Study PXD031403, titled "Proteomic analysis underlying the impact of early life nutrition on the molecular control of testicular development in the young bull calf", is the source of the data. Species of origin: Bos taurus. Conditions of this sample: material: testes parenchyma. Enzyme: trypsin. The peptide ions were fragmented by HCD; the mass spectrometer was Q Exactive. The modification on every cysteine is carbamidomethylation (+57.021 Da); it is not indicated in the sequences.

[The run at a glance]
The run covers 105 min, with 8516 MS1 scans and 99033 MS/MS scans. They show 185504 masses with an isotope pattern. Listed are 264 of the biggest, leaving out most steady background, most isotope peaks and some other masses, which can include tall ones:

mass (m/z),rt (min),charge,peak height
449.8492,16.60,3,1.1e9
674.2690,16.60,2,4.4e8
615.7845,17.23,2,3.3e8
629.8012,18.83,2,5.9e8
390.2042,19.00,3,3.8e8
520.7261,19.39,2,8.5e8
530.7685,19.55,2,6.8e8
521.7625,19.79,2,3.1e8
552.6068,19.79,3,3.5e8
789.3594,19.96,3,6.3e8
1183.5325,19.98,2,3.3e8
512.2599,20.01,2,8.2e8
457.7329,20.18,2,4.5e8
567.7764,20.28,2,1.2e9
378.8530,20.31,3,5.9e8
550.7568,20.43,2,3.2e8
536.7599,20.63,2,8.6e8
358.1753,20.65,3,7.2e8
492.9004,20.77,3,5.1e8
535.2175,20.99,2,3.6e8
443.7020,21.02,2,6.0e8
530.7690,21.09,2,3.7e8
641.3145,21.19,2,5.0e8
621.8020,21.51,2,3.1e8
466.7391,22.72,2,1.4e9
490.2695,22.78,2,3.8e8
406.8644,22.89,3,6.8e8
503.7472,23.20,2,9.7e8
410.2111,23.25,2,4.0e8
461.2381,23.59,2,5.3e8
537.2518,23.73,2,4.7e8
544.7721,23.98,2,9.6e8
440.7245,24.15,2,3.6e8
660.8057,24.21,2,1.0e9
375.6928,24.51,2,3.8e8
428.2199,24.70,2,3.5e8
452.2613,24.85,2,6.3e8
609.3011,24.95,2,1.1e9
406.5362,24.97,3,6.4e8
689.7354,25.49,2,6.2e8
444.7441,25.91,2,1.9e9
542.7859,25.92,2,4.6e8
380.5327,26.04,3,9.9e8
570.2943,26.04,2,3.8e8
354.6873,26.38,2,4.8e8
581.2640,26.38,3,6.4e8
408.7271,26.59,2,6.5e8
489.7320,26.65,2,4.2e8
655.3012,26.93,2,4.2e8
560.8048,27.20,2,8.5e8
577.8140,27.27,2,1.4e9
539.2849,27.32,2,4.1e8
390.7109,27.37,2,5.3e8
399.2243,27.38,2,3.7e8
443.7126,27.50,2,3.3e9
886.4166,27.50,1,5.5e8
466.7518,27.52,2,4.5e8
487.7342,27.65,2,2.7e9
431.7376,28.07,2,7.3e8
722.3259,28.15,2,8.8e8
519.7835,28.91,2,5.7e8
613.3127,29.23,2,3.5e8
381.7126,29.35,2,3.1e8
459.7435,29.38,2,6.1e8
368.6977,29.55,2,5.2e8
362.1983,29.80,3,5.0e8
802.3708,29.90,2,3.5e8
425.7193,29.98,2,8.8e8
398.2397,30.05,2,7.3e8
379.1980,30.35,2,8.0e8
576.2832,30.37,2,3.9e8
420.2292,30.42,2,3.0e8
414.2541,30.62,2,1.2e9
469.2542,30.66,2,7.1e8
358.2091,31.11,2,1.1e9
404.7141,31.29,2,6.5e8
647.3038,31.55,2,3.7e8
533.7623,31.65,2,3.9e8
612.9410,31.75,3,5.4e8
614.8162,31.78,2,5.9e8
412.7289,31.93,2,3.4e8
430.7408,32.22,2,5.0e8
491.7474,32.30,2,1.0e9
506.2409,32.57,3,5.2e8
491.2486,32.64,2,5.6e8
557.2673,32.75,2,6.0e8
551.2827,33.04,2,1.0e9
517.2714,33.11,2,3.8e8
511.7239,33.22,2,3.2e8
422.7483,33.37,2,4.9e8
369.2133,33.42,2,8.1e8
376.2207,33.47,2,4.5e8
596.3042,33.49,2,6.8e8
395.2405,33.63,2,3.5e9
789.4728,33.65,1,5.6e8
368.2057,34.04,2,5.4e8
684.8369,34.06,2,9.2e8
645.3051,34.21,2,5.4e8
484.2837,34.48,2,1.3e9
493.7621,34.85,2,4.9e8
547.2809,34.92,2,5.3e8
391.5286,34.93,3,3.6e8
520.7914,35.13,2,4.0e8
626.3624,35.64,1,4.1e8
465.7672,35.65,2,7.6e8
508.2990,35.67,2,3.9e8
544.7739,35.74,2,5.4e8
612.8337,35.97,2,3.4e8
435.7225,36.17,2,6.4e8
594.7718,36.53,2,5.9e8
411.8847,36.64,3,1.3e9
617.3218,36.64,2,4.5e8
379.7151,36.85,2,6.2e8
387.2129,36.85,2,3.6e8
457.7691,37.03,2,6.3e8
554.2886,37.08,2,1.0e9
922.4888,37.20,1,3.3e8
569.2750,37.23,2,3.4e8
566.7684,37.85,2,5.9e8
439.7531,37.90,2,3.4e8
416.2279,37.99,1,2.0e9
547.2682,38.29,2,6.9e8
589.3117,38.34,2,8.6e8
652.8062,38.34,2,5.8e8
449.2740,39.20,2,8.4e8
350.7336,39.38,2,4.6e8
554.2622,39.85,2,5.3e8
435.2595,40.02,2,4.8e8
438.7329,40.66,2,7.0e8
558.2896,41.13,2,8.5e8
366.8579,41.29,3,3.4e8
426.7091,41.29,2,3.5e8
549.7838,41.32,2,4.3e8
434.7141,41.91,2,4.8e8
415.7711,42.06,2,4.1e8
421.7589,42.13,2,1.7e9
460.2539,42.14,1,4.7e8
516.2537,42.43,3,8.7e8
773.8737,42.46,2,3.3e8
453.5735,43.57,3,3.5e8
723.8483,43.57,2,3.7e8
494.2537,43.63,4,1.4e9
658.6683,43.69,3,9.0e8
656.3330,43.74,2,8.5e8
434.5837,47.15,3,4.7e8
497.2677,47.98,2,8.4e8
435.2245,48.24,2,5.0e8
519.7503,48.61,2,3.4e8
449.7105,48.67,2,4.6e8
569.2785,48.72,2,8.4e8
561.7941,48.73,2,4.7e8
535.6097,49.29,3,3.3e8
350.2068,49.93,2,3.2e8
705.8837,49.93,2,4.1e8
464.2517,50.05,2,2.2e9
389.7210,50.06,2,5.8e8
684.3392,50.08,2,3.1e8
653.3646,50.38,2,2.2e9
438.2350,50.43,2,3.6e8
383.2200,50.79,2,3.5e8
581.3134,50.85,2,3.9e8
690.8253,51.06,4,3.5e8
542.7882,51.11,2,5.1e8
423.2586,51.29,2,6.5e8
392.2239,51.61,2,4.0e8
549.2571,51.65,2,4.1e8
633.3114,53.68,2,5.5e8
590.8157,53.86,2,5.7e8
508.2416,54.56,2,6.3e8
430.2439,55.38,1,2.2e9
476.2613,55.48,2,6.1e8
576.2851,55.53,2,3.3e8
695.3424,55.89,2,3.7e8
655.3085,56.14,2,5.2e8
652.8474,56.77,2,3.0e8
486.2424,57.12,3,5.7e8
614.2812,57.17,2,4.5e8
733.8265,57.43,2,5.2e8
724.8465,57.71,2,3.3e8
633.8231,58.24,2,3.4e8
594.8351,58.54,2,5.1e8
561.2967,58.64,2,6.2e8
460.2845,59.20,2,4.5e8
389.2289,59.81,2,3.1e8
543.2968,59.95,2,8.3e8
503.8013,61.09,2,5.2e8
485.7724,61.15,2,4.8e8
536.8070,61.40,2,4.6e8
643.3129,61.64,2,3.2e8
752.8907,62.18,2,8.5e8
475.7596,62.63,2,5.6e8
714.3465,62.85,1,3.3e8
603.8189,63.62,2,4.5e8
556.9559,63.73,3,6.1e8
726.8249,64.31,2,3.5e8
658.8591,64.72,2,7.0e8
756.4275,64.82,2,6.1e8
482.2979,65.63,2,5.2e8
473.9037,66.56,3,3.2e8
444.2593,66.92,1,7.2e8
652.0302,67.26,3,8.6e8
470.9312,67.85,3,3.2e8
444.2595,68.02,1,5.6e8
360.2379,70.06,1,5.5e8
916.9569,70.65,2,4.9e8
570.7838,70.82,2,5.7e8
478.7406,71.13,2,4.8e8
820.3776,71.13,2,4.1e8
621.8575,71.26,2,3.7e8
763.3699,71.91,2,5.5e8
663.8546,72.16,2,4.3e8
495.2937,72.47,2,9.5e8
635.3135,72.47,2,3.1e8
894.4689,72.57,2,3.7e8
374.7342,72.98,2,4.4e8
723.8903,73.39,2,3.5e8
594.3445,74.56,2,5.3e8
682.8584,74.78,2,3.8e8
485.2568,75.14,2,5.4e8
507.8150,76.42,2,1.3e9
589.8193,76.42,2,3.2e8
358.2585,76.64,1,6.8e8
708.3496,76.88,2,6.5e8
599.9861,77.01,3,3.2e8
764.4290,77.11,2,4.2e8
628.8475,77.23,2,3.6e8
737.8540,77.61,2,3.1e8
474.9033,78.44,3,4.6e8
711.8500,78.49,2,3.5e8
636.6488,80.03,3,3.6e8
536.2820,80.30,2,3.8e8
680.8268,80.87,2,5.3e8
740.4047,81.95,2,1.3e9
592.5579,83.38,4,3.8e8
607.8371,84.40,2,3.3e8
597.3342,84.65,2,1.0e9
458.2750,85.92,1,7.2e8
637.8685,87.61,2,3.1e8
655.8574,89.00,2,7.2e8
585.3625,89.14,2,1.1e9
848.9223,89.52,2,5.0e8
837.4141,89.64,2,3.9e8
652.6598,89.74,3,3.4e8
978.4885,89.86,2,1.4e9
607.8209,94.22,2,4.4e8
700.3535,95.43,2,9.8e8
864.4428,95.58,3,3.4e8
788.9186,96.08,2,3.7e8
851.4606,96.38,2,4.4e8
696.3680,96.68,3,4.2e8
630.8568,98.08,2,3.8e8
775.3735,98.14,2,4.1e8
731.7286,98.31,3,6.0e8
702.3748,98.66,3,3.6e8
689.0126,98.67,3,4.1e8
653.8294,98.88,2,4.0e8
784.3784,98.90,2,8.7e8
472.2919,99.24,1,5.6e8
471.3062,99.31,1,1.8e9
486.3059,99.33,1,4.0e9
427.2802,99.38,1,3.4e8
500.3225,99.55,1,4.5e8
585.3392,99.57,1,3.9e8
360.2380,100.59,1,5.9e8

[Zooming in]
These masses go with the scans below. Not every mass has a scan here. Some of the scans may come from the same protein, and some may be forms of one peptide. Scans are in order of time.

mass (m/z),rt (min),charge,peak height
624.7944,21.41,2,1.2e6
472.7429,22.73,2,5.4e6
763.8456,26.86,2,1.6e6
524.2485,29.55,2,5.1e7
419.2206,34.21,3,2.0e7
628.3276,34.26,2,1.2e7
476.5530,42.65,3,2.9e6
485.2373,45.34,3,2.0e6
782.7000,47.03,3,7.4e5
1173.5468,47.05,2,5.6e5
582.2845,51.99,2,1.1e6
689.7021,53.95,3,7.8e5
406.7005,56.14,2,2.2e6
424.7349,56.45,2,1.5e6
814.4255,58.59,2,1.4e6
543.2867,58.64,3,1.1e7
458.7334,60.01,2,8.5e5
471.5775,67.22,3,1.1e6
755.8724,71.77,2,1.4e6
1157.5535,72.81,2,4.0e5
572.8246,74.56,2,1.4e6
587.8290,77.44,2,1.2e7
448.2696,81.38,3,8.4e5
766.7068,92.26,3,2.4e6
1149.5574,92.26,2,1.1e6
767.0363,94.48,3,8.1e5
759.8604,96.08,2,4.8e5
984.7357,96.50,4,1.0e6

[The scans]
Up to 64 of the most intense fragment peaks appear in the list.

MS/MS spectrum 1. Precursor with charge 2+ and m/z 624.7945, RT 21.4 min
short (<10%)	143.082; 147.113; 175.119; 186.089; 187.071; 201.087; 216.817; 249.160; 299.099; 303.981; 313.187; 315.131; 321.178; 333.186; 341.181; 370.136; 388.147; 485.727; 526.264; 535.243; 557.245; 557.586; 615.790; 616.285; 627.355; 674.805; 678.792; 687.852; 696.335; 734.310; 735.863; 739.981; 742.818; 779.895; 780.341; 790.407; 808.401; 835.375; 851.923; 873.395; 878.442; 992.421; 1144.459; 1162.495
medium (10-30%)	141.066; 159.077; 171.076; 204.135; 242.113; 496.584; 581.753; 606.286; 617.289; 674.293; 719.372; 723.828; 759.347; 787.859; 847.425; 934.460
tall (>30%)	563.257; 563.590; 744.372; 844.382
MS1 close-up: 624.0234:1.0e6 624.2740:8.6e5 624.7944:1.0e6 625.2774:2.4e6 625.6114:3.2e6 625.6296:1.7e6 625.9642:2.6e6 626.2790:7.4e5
Matches:
1) GGAESGALASDGTR | very likely
From: Junction mediating and regulatory protein, p53 cofactor (JMY, E1BE31)
Explained peaks:
- y1, 175.119
- b3, 186.089
- b4, 315.131
- y3, 333.186
- y5, 535.243
- y6, 606.286
- parent-H2O++, 615.790
- parent-NH3++, 616.285
- b9-H2O, 696.335
- y7, 719.372
- y8, 790.407
- y9, 847.425
- y10, 934.460

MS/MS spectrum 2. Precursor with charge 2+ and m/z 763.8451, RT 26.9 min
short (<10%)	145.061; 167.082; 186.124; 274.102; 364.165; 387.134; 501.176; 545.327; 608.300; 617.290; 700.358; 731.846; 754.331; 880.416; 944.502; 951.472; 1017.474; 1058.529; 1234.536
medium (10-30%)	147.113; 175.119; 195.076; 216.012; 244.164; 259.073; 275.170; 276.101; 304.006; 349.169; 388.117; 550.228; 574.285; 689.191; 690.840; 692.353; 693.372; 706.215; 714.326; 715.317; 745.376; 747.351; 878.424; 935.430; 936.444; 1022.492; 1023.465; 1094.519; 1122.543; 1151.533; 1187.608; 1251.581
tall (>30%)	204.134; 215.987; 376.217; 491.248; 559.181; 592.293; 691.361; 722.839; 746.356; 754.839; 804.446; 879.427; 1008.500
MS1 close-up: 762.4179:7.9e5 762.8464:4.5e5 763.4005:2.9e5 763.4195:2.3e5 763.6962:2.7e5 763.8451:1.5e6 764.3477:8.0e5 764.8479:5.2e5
Matches:
1) QM[Oxidation]ENGM[Oxidation]LVTDTAGK | near certain
From: Multidrug resistance-associated protein 1 (ABCC1, Q8HXQ5)
Explained peaks:
- y1, 147.113
- y2-H2O, 186.124
- y2, 204.134
- b2-NH3, 259.073
- y3, 275.170
- b2, 276.101
- y4, 376.217
- b3-H2O, 387.134
- b3-NH3, 388.117
- y5, 491.248
- b4-H2O, 501.176
- b5-NH3, 559.181
- y6-H2O, 574.285
- y6, 592.293
- y12-H2O++, 617.290
- y7, 691.361
- b6-NH3, 706.215
- parent-CH4SO++, 731.846
- parent-H2O++, 754.839
- y8, 804.446
- y10-CH4SO, 944.502
- y9, 951.472
- y10, 1008.500
- y11, 1122.543
- y12, 1251.581

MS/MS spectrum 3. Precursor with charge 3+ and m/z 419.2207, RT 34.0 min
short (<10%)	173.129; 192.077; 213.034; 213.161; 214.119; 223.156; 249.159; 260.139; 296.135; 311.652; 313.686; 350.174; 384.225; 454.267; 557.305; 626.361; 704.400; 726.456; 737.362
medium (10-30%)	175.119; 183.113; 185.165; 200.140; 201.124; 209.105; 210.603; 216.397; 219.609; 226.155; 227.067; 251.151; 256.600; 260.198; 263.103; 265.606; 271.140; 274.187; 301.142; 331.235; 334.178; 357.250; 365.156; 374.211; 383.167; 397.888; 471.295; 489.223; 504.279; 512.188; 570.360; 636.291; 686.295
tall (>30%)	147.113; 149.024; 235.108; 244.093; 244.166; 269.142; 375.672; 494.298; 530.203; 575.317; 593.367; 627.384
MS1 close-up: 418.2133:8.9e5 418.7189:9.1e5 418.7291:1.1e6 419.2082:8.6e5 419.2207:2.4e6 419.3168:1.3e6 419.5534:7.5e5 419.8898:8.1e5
Matches:
1) AHSSM[Oxidation]VGVNLPK | near certain
From: Phosphoglycerate kinase 1 (PGK1, Q3T0P6)
Explained peaks:
- y1, 147.113
- b2, 209.105
- y2-H2O, 226.155
- y2, 244.166
- b5-H2O++, 256.600
- b5++, 265.606
- internal GVN, 271.140
- b3, 296.135
- y3, 357.250
- b4-H2O, 365.156
- b4, 383.167
- internal GVNL, 384.225
- parent-CH4SO+++, 397.888
- y4-NH3, 454.267
- y4, 471.295
- b5-H2O, 512.188
- b5, 530.203
- y5, 570.360
- y6, 627.384
- b7, 686.295
- y7, 726.456

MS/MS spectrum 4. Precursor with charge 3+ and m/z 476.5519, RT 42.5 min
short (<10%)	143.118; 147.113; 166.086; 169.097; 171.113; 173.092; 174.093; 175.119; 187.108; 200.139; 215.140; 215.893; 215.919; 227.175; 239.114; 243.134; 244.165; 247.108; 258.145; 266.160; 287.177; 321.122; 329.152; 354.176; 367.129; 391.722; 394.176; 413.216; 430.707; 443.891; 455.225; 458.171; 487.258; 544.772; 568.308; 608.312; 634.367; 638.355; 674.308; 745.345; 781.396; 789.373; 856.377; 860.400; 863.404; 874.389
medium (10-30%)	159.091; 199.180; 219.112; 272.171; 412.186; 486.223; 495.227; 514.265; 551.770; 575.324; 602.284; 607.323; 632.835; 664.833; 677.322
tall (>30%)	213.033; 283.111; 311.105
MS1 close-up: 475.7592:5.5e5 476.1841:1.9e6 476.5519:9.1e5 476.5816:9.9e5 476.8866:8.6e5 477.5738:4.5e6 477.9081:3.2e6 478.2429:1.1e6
Matches: no reliable match

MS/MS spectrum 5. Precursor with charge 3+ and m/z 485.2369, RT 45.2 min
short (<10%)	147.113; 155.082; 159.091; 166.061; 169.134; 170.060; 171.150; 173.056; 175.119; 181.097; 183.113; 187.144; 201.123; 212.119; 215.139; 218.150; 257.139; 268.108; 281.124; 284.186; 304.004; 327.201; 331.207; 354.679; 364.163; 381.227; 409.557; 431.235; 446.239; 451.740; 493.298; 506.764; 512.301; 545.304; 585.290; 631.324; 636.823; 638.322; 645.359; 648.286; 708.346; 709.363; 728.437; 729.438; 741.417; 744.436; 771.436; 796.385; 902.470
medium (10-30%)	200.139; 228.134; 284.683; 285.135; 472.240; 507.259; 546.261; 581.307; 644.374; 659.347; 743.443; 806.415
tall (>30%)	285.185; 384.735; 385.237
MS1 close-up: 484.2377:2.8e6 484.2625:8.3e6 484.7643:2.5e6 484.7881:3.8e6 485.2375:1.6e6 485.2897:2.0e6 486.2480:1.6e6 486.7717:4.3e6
Matches:
1) FHPEHFLDAQGR | near certain
From: Cytochrome P450 2D14 (CYP2D14, Q01361)
Explained peaks:
- y1, 175.119
- a2, 257.139
- b2, 285.135
- y4, 431.235
- y8++, 472.240
- y5, 546.261
- y10++, 585.290
- b5, 648.286
- y6, 659.347
- y7, 806.415

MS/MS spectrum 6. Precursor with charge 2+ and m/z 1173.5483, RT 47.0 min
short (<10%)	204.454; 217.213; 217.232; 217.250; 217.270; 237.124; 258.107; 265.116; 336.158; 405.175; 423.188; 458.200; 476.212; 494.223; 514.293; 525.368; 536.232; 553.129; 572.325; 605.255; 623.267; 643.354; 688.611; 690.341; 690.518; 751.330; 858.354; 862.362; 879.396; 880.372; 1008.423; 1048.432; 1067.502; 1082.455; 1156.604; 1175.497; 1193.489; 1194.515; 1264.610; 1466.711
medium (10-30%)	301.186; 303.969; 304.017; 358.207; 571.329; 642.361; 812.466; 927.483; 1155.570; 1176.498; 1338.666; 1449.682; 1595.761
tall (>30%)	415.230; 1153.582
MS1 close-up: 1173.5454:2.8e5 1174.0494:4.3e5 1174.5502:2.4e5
Matches:
1) TYASAEQEQGQPEDGLAGVGGPGK | near certain
From: Multidrug resistance-associated protein 1 (ABCC1, Q8HXQ5)
Explained peaks:
- a2, 237.124
- internal EQ, 258.107
- b2, 265.116
- y3, 301.186
- b3, 336.158
- y4, 358.207
- b4-H2O, 405.175
- y5, 415.230
- b4, 423.188
- b5-H2O, 476.212
- b5, 494.223
- y6, 514.293
- y7, 571.329
- b6-H2O, 605.255
- b6, 623.267
- y8, 642.361
- b7, 751.330
- y10, 812.466
- b8-H2O, 862.362
- b8, 880.372
- y11, 927.483
- b9, 1008.423
- b10-NH3, 1048.432
- y13, 1153.582
- b11-H2O, 1175.497
- b11-NH3, 1176.498
- b11, 1193.489
- y14-NH3, 1264.610
- y15, 1338.666
- y16-NH3, 1449.682
- y16, 1466.711
- y17, 1595.761

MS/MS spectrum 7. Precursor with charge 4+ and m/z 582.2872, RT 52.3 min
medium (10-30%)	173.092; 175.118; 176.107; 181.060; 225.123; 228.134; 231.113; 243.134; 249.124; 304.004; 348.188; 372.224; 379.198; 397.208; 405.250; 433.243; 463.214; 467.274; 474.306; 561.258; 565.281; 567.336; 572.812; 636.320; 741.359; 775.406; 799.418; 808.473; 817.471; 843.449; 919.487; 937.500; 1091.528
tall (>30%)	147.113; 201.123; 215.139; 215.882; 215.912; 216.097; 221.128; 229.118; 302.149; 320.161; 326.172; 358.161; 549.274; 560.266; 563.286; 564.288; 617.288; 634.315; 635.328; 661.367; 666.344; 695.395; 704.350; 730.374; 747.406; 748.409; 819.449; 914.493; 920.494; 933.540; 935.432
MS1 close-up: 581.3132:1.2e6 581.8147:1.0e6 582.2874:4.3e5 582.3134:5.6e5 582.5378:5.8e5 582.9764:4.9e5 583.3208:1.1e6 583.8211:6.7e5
Matches:
1) SQDTADRPPPAVYEHLGYGPR | very likely
From: Cytochrome P450 2D14 (CYP2D14, Q01361)
Explained peaks:
- y1, 175.118
- b2, 216.097
- y5, 549.274
- y19+++, 704.350
- y7, 799.418
- y9, 1091.528
Likely also present: EITALAPSTMK [z=2] - y1 147.113, b2 243.134, y3 379.198, y5 563.286, y7 747.406, y9 919.487

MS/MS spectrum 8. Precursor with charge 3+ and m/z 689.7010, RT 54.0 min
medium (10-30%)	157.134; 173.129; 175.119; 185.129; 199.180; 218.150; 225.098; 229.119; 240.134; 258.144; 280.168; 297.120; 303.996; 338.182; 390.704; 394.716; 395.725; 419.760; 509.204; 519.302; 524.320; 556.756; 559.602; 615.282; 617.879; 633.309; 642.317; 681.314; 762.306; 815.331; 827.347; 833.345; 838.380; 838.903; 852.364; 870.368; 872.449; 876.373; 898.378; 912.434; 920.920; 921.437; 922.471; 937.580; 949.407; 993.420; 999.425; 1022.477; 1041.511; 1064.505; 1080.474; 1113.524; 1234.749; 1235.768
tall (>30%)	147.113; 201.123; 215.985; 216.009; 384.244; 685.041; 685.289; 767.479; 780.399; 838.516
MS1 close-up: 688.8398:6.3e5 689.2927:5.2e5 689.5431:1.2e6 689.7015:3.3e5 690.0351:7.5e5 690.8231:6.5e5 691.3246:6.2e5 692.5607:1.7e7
Matches:
1) QGQETAM[Oxidation]APSLVAPALNKPK | very likely
From: Microtubule-associated protein RP/EB family member 1 (MAPRE1, Q3ZBD9)
Explained peaks:
- y1, 147.113
- internal APA, 240.134
- b3-NH3, 297.120
- y7++, 384.244
- y8++, 419.760
- internal PALNK, 524.320
- y12++, 617.879
- b7, 762.306
- y7, 767.479
- b8-H2O, 815.331
- b8, 833.345
- y8, 838.516
- y9, 937.580
- b10-H2O, 999.425
- y12, 1234.749

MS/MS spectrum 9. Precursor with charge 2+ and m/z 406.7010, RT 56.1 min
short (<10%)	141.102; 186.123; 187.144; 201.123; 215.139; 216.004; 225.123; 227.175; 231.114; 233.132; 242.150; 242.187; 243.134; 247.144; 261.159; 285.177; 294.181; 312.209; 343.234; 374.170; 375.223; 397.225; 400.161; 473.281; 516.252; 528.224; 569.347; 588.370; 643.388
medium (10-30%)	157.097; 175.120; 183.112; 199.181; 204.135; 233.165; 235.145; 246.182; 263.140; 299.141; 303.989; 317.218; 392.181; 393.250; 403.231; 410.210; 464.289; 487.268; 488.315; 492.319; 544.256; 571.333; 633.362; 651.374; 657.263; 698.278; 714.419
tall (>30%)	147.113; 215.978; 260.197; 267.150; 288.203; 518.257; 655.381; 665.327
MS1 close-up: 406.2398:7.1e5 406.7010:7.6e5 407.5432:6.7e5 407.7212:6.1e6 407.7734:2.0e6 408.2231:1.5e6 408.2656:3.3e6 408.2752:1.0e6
Matches: none found
Several fragments fit a peptide of similar m/z: DFHQEVFLGK [z=3] - y1 147.113, y2 204.135, y3 317.218, b3 400.161, y4 464.289, b4 528.224, b5 657.263

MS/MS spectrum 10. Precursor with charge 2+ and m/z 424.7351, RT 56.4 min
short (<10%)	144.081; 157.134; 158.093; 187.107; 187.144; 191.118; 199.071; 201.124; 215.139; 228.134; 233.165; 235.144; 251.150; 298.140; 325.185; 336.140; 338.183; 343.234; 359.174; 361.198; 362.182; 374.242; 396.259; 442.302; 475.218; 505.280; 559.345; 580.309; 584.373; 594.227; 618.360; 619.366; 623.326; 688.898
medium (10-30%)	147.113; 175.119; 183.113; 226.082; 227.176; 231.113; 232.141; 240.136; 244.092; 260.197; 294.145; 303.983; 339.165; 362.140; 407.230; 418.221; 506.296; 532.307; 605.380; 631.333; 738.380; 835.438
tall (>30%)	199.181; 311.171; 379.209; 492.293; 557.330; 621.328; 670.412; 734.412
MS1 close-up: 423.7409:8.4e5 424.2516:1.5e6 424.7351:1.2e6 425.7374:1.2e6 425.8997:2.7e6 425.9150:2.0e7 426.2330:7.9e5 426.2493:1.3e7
Matches:
1) ENILFGR | near certain
From: Multidrug resistance-associated protein 1 (ABCC1, Q8HXQ5)
Explained peaks:
- y1-NH3, 158.093
- y1, 175.119
- b2-H2O, 226.082
- y2, 232.141
- b2, 244.092
- b3-H2O, 339.165
- y3-H2O, 361.198
- y3-NH3, 362.182
- internal ILF, 374.242
- y3, 379.209
- y4, 492.293
- y5, 605.380

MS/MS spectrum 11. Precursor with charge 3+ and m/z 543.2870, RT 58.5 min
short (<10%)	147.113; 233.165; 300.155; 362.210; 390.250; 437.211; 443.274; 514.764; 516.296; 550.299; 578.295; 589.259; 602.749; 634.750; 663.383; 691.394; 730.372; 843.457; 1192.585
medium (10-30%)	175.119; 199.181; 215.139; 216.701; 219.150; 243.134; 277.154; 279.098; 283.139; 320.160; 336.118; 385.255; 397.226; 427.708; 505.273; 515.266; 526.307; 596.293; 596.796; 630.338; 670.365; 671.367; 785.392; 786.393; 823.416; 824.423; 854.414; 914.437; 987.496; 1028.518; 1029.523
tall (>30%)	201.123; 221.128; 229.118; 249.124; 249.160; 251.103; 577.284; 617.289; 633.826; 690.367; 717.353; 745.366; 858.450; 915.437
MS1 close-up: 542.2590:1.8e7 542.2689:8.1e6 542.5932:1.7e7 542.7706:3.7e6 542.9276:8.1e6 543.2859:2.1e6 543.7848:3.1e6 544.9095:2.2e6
Matches:
1) TFIIGELHPDDRSK | near certain
From: Cytochrome b5 (CYB5A, P00171)
Explained peaks:
- y1, 147.113
- a2, 221.128
- b2, 249.124
- internal IGE, 300.155
- b3, 362.210
- y3, 390.250
- y7++, 427.708
- internal GELH, 437.211
- y4, 505.273
- y10++, 577.284
- y11++, 633.826
- y12++, 690.367
- y6, 717.353
- y7, 854.414
Likely also present: VELDNMPLR [z=2] - y1 175.119, b2 229.118, y3 385.255, y4 516.296, y5 630.338, y6 745.366, y7 858.450, y8 987.496

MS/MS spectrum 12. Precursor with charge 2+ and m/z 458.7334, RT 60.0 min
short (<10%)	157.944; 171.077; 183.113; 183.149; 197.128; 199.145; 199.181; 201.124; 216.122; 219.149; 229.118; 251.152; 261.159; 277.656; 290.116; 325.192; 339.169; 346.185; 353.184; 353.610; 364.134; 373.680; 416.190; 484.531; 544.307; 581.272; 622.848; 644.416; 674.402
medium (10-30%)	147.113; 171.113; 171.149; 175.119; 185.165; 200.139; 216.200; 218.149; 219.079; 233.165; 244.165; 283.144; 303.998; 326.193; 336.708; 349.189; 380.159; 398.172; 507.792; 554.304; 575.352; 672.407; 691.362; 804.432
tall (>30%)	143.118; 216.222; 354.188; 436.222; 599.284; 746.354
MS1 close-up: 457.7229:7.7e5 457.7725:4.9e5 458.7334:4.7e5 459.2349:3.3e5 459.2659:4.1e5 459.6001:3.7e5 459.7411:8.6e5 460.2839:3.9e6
Matches:
1) GLFYSMAK | near certain
From: Multidrug resistance-associated protein 1 (ABCC1, Q8HXQ5)
Explained peaks:
- a2, 143.118
- y1, 147.113
- b2, 171.113
- y2-H2O, 200.139
- y2-NH3, 201.124
- y2, 218.149
- internal SMA, 290.116
- y3, 349.189
- y6++, 373.680
- internal FYS-H2O, 380.159
- internal FYS, 398.172
- y4, 436.222
- y5-H2O, 581.272
- y5, 599.284
- y6, 746.354

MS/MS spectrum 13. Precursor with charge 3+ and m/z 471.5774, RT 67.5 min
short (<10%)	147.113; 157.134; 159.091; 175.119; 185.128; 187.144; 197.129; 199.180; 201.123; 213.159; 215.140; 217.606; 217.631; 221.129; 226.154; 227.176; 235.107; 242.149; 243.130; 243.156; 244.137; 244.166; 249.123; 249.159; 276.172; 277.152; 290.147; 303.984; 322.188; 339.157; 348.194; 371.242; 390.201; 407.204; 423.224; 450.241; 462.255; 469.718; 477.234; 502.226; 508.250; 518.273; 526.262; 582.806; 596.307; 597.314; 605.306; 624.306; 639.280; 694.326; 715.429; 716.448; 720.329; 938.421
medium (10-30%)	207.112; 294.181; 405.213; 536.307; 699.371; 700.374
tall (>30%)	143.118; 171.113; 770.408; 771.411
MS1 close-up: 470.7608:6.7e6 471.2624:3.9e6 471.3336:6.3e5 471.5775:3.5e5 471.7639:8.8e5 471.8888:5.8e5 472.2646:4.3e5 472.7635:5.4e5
Relative to scan 11, this peptide measures about 215.13 Da lighter. Recurring here: that scan's b2. Shifted by that mass, divided by the ion's charge: that scan's y3 to 175.119 (y1 here), y4 to 290.147 (y2 here), y6 to 502.226 (y4 here), y7 to 639.280 (y5 here), y10++ to 469.718 (y8++ here).
Matches:
1) TFIIGELHPDDR | very likely
From: Cytochrome b5 (CYB5A, P00171)
Explained peaks:
- y1, 175.119
- a2, 221.129
- b2, 249.123
- y2, 290.147
- y8++, 469.718
- y4, 502.226
- y9++, 526.262
- y10++, 582.806
- y5, 639.280
- y8, 938.421
Likely also present: GIAYIEFK [z=2] - y1 147.113, b2 171.113, b3 242.149, y2 294.181, b4 405.213, y3 423.224, y4 536.307, y5 699.371, y6 770.408

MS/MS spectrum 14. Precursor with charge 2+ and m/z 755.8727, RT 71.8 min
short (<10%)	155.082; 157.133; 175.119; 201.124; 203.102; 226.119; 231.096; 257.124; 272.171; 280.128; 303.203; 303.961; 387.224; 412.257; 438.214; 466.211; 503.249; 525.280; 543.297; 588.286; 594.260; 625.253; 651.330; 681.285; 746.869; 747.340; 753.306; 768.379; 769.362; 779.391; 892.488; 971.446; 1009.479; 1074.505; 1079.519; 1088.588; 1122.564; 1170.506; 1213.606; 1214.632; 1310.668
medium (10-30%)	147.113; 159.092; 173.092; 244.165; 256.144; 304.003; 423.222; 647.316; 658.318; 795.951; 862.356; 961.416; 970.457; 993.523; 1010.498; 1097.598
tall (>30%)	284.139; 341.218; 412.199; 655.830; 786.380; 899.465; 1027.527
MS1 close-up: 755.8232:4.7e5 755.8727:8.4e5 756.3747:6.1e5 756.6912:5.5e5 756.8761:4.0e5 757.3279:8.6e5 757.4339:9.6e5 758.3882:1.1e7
Matches:
1) EAPWQIQDMAPPK | near certain
From: Multidrug resistance-associated protein 1 (ABCC1, Q8HXQ5)
Explained peaks:
- y1, 147.113
- imm W, 159.092
- a2, 173.092
- y2, 244.165
- internal PW-CO, 256.144
- b3-H2O, 280.128
- internal PW, 284.139
- y3, 341.218
- internal PWQ, 412.199
- y4, 412.257
- b4-H2O, 466.211
- internal PWQI, 525.280
- y5, 543.297
- b5-H2O, 594.260
- y11-NH3++, 647.316
- y11++, 655.830
- y6, 658.318
- parent-H2O++, 746.869
- y7-H2O, 768.379
- y7-NH3, 769.362
- y7, 786.380
- y8, 899.465
- y9-NH3, 1010.498
- y9, 1027.527
- y10, 1213.606
- y11, 1310.668

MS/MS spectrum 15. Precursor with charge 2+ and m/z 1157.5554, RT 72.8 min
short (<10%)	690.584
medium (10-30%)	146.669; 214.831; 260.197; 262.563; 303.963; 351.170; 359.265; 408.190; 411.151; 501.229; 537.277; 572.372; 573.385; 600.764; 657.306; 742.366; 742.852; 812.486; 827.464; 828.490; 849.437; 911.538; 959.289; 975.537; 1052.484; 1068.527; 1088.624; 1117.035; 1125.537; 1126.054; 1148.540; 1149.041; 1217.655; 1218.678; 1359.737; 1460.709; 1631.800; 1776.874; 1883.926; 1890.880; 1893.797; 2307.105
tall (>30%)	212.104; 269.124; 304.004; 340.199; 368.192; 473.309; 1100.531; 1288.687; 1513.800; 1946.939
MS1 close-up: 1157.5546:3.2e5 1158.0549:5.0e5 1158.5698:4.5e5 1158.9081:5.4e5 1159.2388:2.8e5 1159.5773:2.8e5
Matches:
1) NPGVGNGDDEAAELM[Oxidation]QQVNVLK | near certain
From: Microtubule-associated protein RP/EB family member 1 (MAPRE1, Q3ZBD9)
Explained peaks:
- b2, 212.104
- y2, 260.197
- b3, 269.124
- a4, 340.199
- b4-NH3, 351.170
- y3, 359.265
- b4, 368.192
- b5-NH3, 408.190
- y4, 473.309
- y5, 572.372
- y7, 828.490
- y8, 975.537
- y21-CH4SO++, 1068.527
- y9, 1088.624
- y21++, 1100.531
- parent-H2O++, 1148.540
- parent-NH3++, 1149.041
- y10, 1217.655
- y11, 1288.687
- y12, 1359.737
- y18, 1946.939

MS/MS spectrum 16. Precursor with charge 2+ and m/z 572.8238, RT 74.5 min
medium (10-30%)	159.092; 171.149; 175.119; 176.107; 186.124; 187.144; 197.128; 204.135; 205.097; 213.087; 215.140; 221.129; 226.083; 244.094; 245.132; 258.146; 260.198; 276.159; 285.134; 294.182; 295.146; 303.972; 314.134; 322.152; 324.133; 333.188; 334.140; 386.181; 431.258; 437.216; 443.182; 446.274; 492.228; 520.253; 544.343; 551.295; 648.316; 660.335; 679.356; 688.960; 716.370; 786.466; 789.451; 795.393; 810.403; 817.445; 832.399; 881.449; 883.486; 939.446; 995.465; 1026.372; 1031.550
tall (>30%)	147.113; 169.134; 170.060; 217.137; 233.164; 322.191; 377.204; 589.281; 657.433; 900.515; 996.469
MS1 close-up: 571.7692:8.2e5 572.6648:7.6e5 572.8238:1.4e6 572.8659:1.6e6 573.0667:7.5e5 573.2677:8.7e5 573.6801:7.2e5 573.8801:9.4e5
Matches:
1) LMNEILNGIK | near certain
From: Multidrug resistance-associated protein 1 (ABCC1, Q8HXQ5)
Explained peaks:
- y1, 147.113
- a2, 217.137
- b2, 245.132
- y2, 260.198
- y4, 431.258
- y5, 544.343
- y6, 657.433
- y7, 786.466
- b7-H2O, 810.403
- y8-NH3, 883.486
- y8, 900.515
- y9, 1031.550

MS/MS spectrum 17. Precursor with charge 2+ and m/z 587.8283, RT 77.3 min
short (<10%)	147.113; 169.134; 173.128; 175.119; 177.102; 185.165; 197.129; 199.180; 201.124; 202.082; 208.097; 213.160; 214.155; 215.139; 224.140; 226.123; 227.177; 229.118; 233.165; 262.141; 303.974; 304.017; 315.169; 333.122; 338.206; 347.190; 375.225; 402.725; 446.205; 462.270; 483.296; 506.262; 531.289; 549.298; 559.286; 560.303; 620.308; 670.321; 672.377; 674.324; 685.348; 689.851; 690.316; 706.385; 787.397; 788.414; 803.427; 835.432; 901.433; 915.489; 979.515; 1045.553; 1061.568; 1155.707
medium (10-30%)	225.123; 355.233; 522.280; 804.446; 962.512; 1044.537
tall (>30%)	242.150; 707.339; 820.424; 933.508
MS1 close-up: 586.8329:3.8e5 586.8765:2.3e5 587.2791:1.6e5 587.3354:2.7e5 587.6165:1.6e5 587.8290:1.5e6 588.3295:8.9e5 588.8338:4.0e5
Matches:
1) IQLISNMLDK | near certain
From: Phosphoglycerate kinase 1 (PGK1, Q3T0P6)
Explained peaks:
- y1, 147.113
- internal IS-CO, 173.128
- internal LI-CO, 199.180
- internal IS, 201.124
- internal SN, 202.082
- a2, 214.155
- b2-H2O, 224.140
- b2-NH3, 225.123
- internal LI, 227.177
- internal LD, 229.118
- b2, 242.150
- y2, 262.141
- internal ISN, 315.169
- internal SNM, 333.122
- b3-NH3, 338.206
- b3, 355.233
- y3, 375.225
- internal ISNM, 446.205
- y4, 506.262
- y9-H2O++, 522.280
- y9++, 531.289
- y5, 620.308
- y6-NH3, 690.316
- y6, 707.339
- y7, 820.424
- y8-H2O, 915.489
- y8, 933.508
- y9-NH3, 1044.537
- y9, 1061.568

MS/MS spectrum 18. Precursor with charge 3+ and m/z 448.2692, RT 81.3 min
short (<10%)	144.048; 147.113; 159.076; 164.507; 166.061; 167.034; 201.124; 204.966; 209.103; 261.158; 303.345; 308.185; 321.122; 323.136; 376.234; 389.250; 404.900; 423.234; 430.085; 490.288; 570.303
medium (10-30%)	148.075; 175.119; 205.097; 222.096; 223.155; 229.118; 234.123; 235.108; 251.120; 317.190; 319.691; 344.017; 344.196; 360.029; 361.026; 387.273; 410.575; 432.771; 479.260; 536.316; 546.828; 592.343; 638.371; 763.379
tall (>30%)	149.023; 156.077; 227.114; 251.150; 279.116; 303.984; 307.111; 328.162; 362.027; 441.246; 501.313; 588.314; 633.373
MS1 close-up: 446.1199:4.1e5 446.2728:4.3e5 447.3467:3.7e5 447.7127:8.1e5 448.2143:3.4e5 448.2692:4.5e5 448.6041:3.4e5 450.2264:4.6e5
Matches:
1) LHLDLLHNVLR | near certain
From: Multidrug resistance-associated protein 1 (ABCC1, Q8HXQ5)
Explained peaks:
- y1, 175.119
- a2, 223.155
- b2, 251.150
- y5++, 319.691
- y6++, 376.234
- y3, 387.273
- y10+++, 410.575
- y7++, 432.771
- b4, 479.260
- y8++, 490.288
- y4, 501.313
- y9++, 546.828
- b5, 592.343
- y5, 638.371

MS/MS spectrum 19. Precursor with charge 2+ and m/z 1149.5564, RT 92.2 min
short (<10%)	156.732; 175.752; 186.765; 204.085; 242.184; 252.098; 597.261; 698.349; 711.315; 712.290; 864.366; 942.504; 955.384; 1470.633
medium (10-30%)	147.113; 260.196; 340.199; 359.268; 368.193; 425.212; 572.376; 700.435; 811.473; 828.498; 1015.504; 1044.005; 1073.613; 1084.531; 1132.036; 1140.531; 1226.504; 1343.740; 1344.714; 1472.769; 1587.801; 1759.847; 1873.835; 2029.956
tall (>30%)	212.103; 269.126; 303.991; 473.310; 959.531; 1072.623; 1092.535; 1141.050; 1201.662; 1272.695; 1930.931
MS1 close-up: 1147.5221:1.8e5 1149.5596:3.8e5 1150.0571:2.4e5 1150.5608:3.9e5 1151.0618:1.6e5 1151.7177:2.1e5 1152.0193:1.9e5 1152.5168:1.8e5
Compared with scan 15, this peptide measures about 16.00 Da lighter. Recurring here: that scan's b2, b3, b4, y2, y3, y4, y5 and y7. Shifted by that mass: scan 15's y8 to 959.531, y9 to 1072.623, y10 to 1201.662, y11 to 1272.695, y12 to 1343.740.
Matches:
1) NPGVGNGDDEAAELMQQVNVLK | near certain
From: Microtubule-associated protein RP/EB family member 1 (MAPRE1, Q3ZBD9)
Explained peaks:
- y1, 147.113
- b2, 212.103
- y2-H2O, 242.184
- b3-NH3, 252.098
- y2, 260.196
- b3, 269.126
- a4, 340.199
- y3, 359.268
- b4, 368.193
- b5, 425.212
- y4, 473.310
- y5, 572.376
- y6, 700.435
- b8, 711.315
- y7-NH3, 811.473
- y7, 828.498
- y8-NH3, 942.504
- b10, 955.384
- y8, 959.531
- y19++, 1015.504
- y20++, 1044.005
- y9, 1072.623
- y21++, 1092.535
- parent-H2O++, 1140.531
- parent-NH3++, 1141.050
- y10, 1201.662
- b13, 1226.504
- y11, 1272.695
- y12, 1343.740
- b15, 1470.633
- y13, 1472.769
- y14, 1587.801
- y16, 1759.847
- y18, 1930.931
- y19, 2029.956

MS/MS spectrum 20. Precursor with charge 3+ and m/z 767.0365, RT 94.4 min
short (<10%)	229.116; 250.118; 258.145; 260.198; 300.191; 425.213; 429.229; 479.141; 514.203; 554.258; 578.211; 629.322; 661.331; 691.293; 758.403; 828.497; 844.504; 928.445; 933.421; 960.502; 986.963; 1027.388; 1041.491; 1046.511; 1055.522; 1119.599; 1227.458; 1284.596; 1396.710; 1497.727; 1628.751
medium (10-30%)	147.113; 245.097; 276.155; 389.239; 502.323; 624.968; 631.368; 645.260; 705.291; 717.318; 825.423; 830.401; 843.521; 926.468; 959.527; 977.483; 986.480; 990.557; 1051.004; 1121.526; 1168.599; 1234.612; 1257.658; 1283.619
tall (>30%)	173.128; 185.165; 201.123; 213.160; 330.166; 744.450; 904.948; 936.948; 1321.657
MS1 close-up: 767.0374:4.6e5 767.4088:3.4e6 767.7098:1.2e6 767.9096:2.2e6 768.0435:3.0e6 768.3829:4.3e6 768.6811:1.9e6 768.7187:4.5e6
Against scan 19, the neutral mass is about 0.99 Da heavier. The peaks in common include scan 19's b5, y1, y2, y7 and y8.
Matches:
1) NPGVGN[Deamidated]GDDEAAELMQQVNVLK | toss-up
From: Microtubule-associated protein RP/EB family member 1 (MAPRE1, Q3ZBD9), if the peptide is right
Explained peaks:
- y1, 147.113
- y2, 260.198
- b5, 425.213
- y7, 828.497
- y8, 959.527
- b11, 1027.388
- b13, 1227.458

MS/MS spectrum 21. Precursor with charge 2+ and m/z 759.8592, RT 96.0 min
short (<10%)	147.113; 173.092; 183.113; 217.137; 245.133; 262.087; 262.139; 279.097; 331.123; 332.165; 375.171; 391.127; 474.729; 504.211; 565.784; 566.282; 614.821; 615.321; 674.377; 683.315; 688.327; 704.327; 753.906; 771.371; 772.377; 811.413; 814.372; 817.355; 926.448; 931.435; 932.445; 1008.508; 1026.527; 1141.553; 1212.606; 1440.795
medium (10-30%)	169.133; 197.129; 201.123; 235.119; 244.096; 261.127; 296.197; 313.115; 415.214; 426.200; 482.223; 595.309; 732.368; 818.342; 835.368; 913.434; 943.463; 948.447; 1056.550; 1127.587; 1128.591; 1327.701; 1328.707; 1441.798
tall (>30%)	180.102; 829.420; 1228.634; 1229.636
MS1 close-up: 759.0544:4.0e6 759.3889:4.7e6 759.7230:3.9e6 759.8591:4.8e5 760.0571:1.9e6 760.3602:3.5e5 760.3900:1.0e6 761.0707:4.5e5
Matches:
1) YDVDIVEEYFAR | very likely
From: Ubiquitin protein ligase E3 component n-recognin 4 (UBR4, A0AAA9TU63)
Explained peaks:
- b2, 279.097
- y6, 814.372
- y7, 913.434
- y8-H2O, 1008.508
- y8, 1026.527
- y9, 1141.553
Likely also present: LM[Oxidation]NESLMLVTALNPHIGYDK [z=3] - y1 147.113, b2 261.127, y2 262.139, b3 375.171, y4 482.223, b4 504.211, y5 595.309, b6 704.327, y6 732.368, y7 829.420, b7 835.368, y8 943.463, b8 948.447, y9 1056.550, y10 1127.587, y11 1228.634, y12 1327.701

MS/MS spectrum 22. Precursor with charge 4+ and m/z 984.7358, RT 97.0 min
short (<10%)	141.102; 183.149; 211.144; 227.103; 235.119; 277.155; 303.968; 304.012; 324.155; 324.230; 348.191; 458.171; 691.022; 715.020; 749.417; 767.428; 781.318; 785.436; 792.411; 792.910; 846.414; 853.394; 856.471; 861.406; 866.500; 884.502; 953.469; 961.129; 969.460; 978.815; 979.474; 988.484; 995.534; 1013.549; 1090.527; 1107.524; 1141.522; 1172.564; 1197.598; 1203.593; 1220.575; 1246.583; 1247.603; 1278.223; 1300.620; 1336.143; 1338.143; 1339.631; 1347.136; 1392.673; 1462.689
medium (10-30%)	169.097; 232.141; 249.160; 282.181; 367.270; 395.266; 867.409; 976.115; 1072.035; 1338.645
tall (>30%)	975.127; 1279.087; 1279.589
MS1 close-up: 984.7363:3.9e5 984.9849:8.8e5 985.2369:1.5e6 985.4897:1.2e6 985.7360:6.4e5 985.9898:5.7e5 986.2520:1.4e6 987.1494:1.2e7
Matches:
1) TLQVETLVEPPEPCAEPATFGDTLHIHYSGSLVDGR | very likely
From: Peptidyl-prolyl cis-trans isomerase FKBP11 (FKBP11, Q2YDL5)
Explained peaks:
- y2, 232.141
- internal EPP, 324.155
- internal EPCA, 458.171
- y20+++, 715.020
- b7-H2O, 767.428
- b7, 785.436
- b8-H2O, 866.500
- y24+++, 867.409
- b8, 884.502
- y9, 953.469
- y27+++, 975.127
- y18-NH3++, 979.474
- b9-H2O, 995.534
- b9, 1013.549
- y20++, 1072.035
- y10, 1090.527
- y11, 1203.593
- y24++, 1300.620

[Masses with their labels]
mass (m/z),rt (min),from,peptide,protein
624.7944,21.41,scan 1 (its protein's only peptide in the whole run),GGAESGALASDGTR,JMY (rests on one peptide)
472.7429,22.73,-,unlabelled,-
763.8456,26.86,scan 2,QM[Oxidation]ENGM[Oxidation]LVTDTAGK,ABCC1
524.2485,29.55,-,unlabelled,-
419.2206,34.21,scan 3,AHSSM[Oxidation]VGVNLPK,PGK1
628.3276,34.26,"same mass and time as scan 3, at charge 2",AHSSM[Oxidation]VGVNLPK,PGK1
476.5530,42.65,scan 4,unlabelled,-
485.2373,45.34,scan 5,FHPEHFLDAQGR,CYP2D14
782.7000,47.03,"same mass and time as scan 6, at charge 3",TYASAEQEQGQPEDGLAGVGGPGK,ABCC1
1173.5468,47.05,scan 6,TYASAEQEQGQPEDGLAGVGGPGK,ABCC1
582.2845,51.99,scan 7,SQDTADRPPPAVYEHLGYGPR,CYP2D14
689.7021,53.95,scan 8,QGQETAM[Oxidation]APSLVAPALNKPK,MAPRE1
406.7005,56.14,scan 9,unlabelled,-
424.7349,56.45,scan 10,ENILFGR,ABCC1
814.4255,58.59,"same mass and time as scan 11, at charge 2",TFIIGELHPDDRSK,CYB5A
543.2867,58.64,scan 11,TFIIGELHPDDRSK,CYB5A
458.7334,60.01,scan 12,GLFYSMAK,ABCC1
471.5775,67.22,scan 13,TFIIGELHPDDR,CYB5A
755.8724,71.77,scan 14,EAPWQIQDMAPPK,ABCC1
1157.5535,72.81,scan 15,NPGVGNGDDEAAELM[Oxidation]QQVNVLK,MAPRE1
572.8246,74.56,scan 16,LMNEILNGIK,ABCC1
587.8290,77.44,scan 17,IQLISNMLDK,PGK1
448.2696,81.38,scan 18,LHLDLLHNVLR,ABCC1
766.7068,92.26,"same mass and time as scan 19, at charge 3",NPGVGNGDDEAAELMQQVNVLK,MAPRE1
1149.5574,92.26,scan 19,NPGVGNGDDEAAELMQQVNVLK,MAPRE1
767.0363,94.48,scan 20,NPGVGN[Deamidated]GDDEAAELMQQVNVLK (uncertain),"MAPRE1, if the peptide is right"
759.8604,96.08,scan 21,YDVDIVEEYFAR,UBR4
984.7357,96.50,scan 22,TLQVETLVEPPEPCAEPATFGDTLHIHYSGSLVDGR,FKBP11

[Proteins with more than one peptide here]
- Scans 2, 6, 10, 12, 14, 16 and 18: 7 peptides of Multidrug resistance-associated protein 1 (ABCC1, Q8HXQ5). These scans cover residues 504-513, 724-730, 868-891, 895-908, 1047-1057, 1272-1284 and 1518-1525 of its 1530 residues.
- Scans 3 and 17: 2 peptides of Phosphoglycerate kinase 1 (PGK1, Q3T0P6). These scans cover residues 172-183 and 221-230 of its 417 residues.
- Scans 5 and 7: 2 peptides of Cytochrome P450 2D14 (CYP2D14, Q01361). These scans cover residues 98-118 and 418-429 of its 500 residues.
- Scans 8, 15 and 19: 2 peptides of Microtubule-associated protein RP/EB family member 1 (MAPRE1, Q3ZBD9). These scans cover residues 131-150 and 183-204 of its 268 residues. Scan 20 may belong here too.
- Scans 11 and 13: 2 peptides of Cytochrome b5 (CYB5A, P00171). These scans cover residues 78-91 of its 134 residues.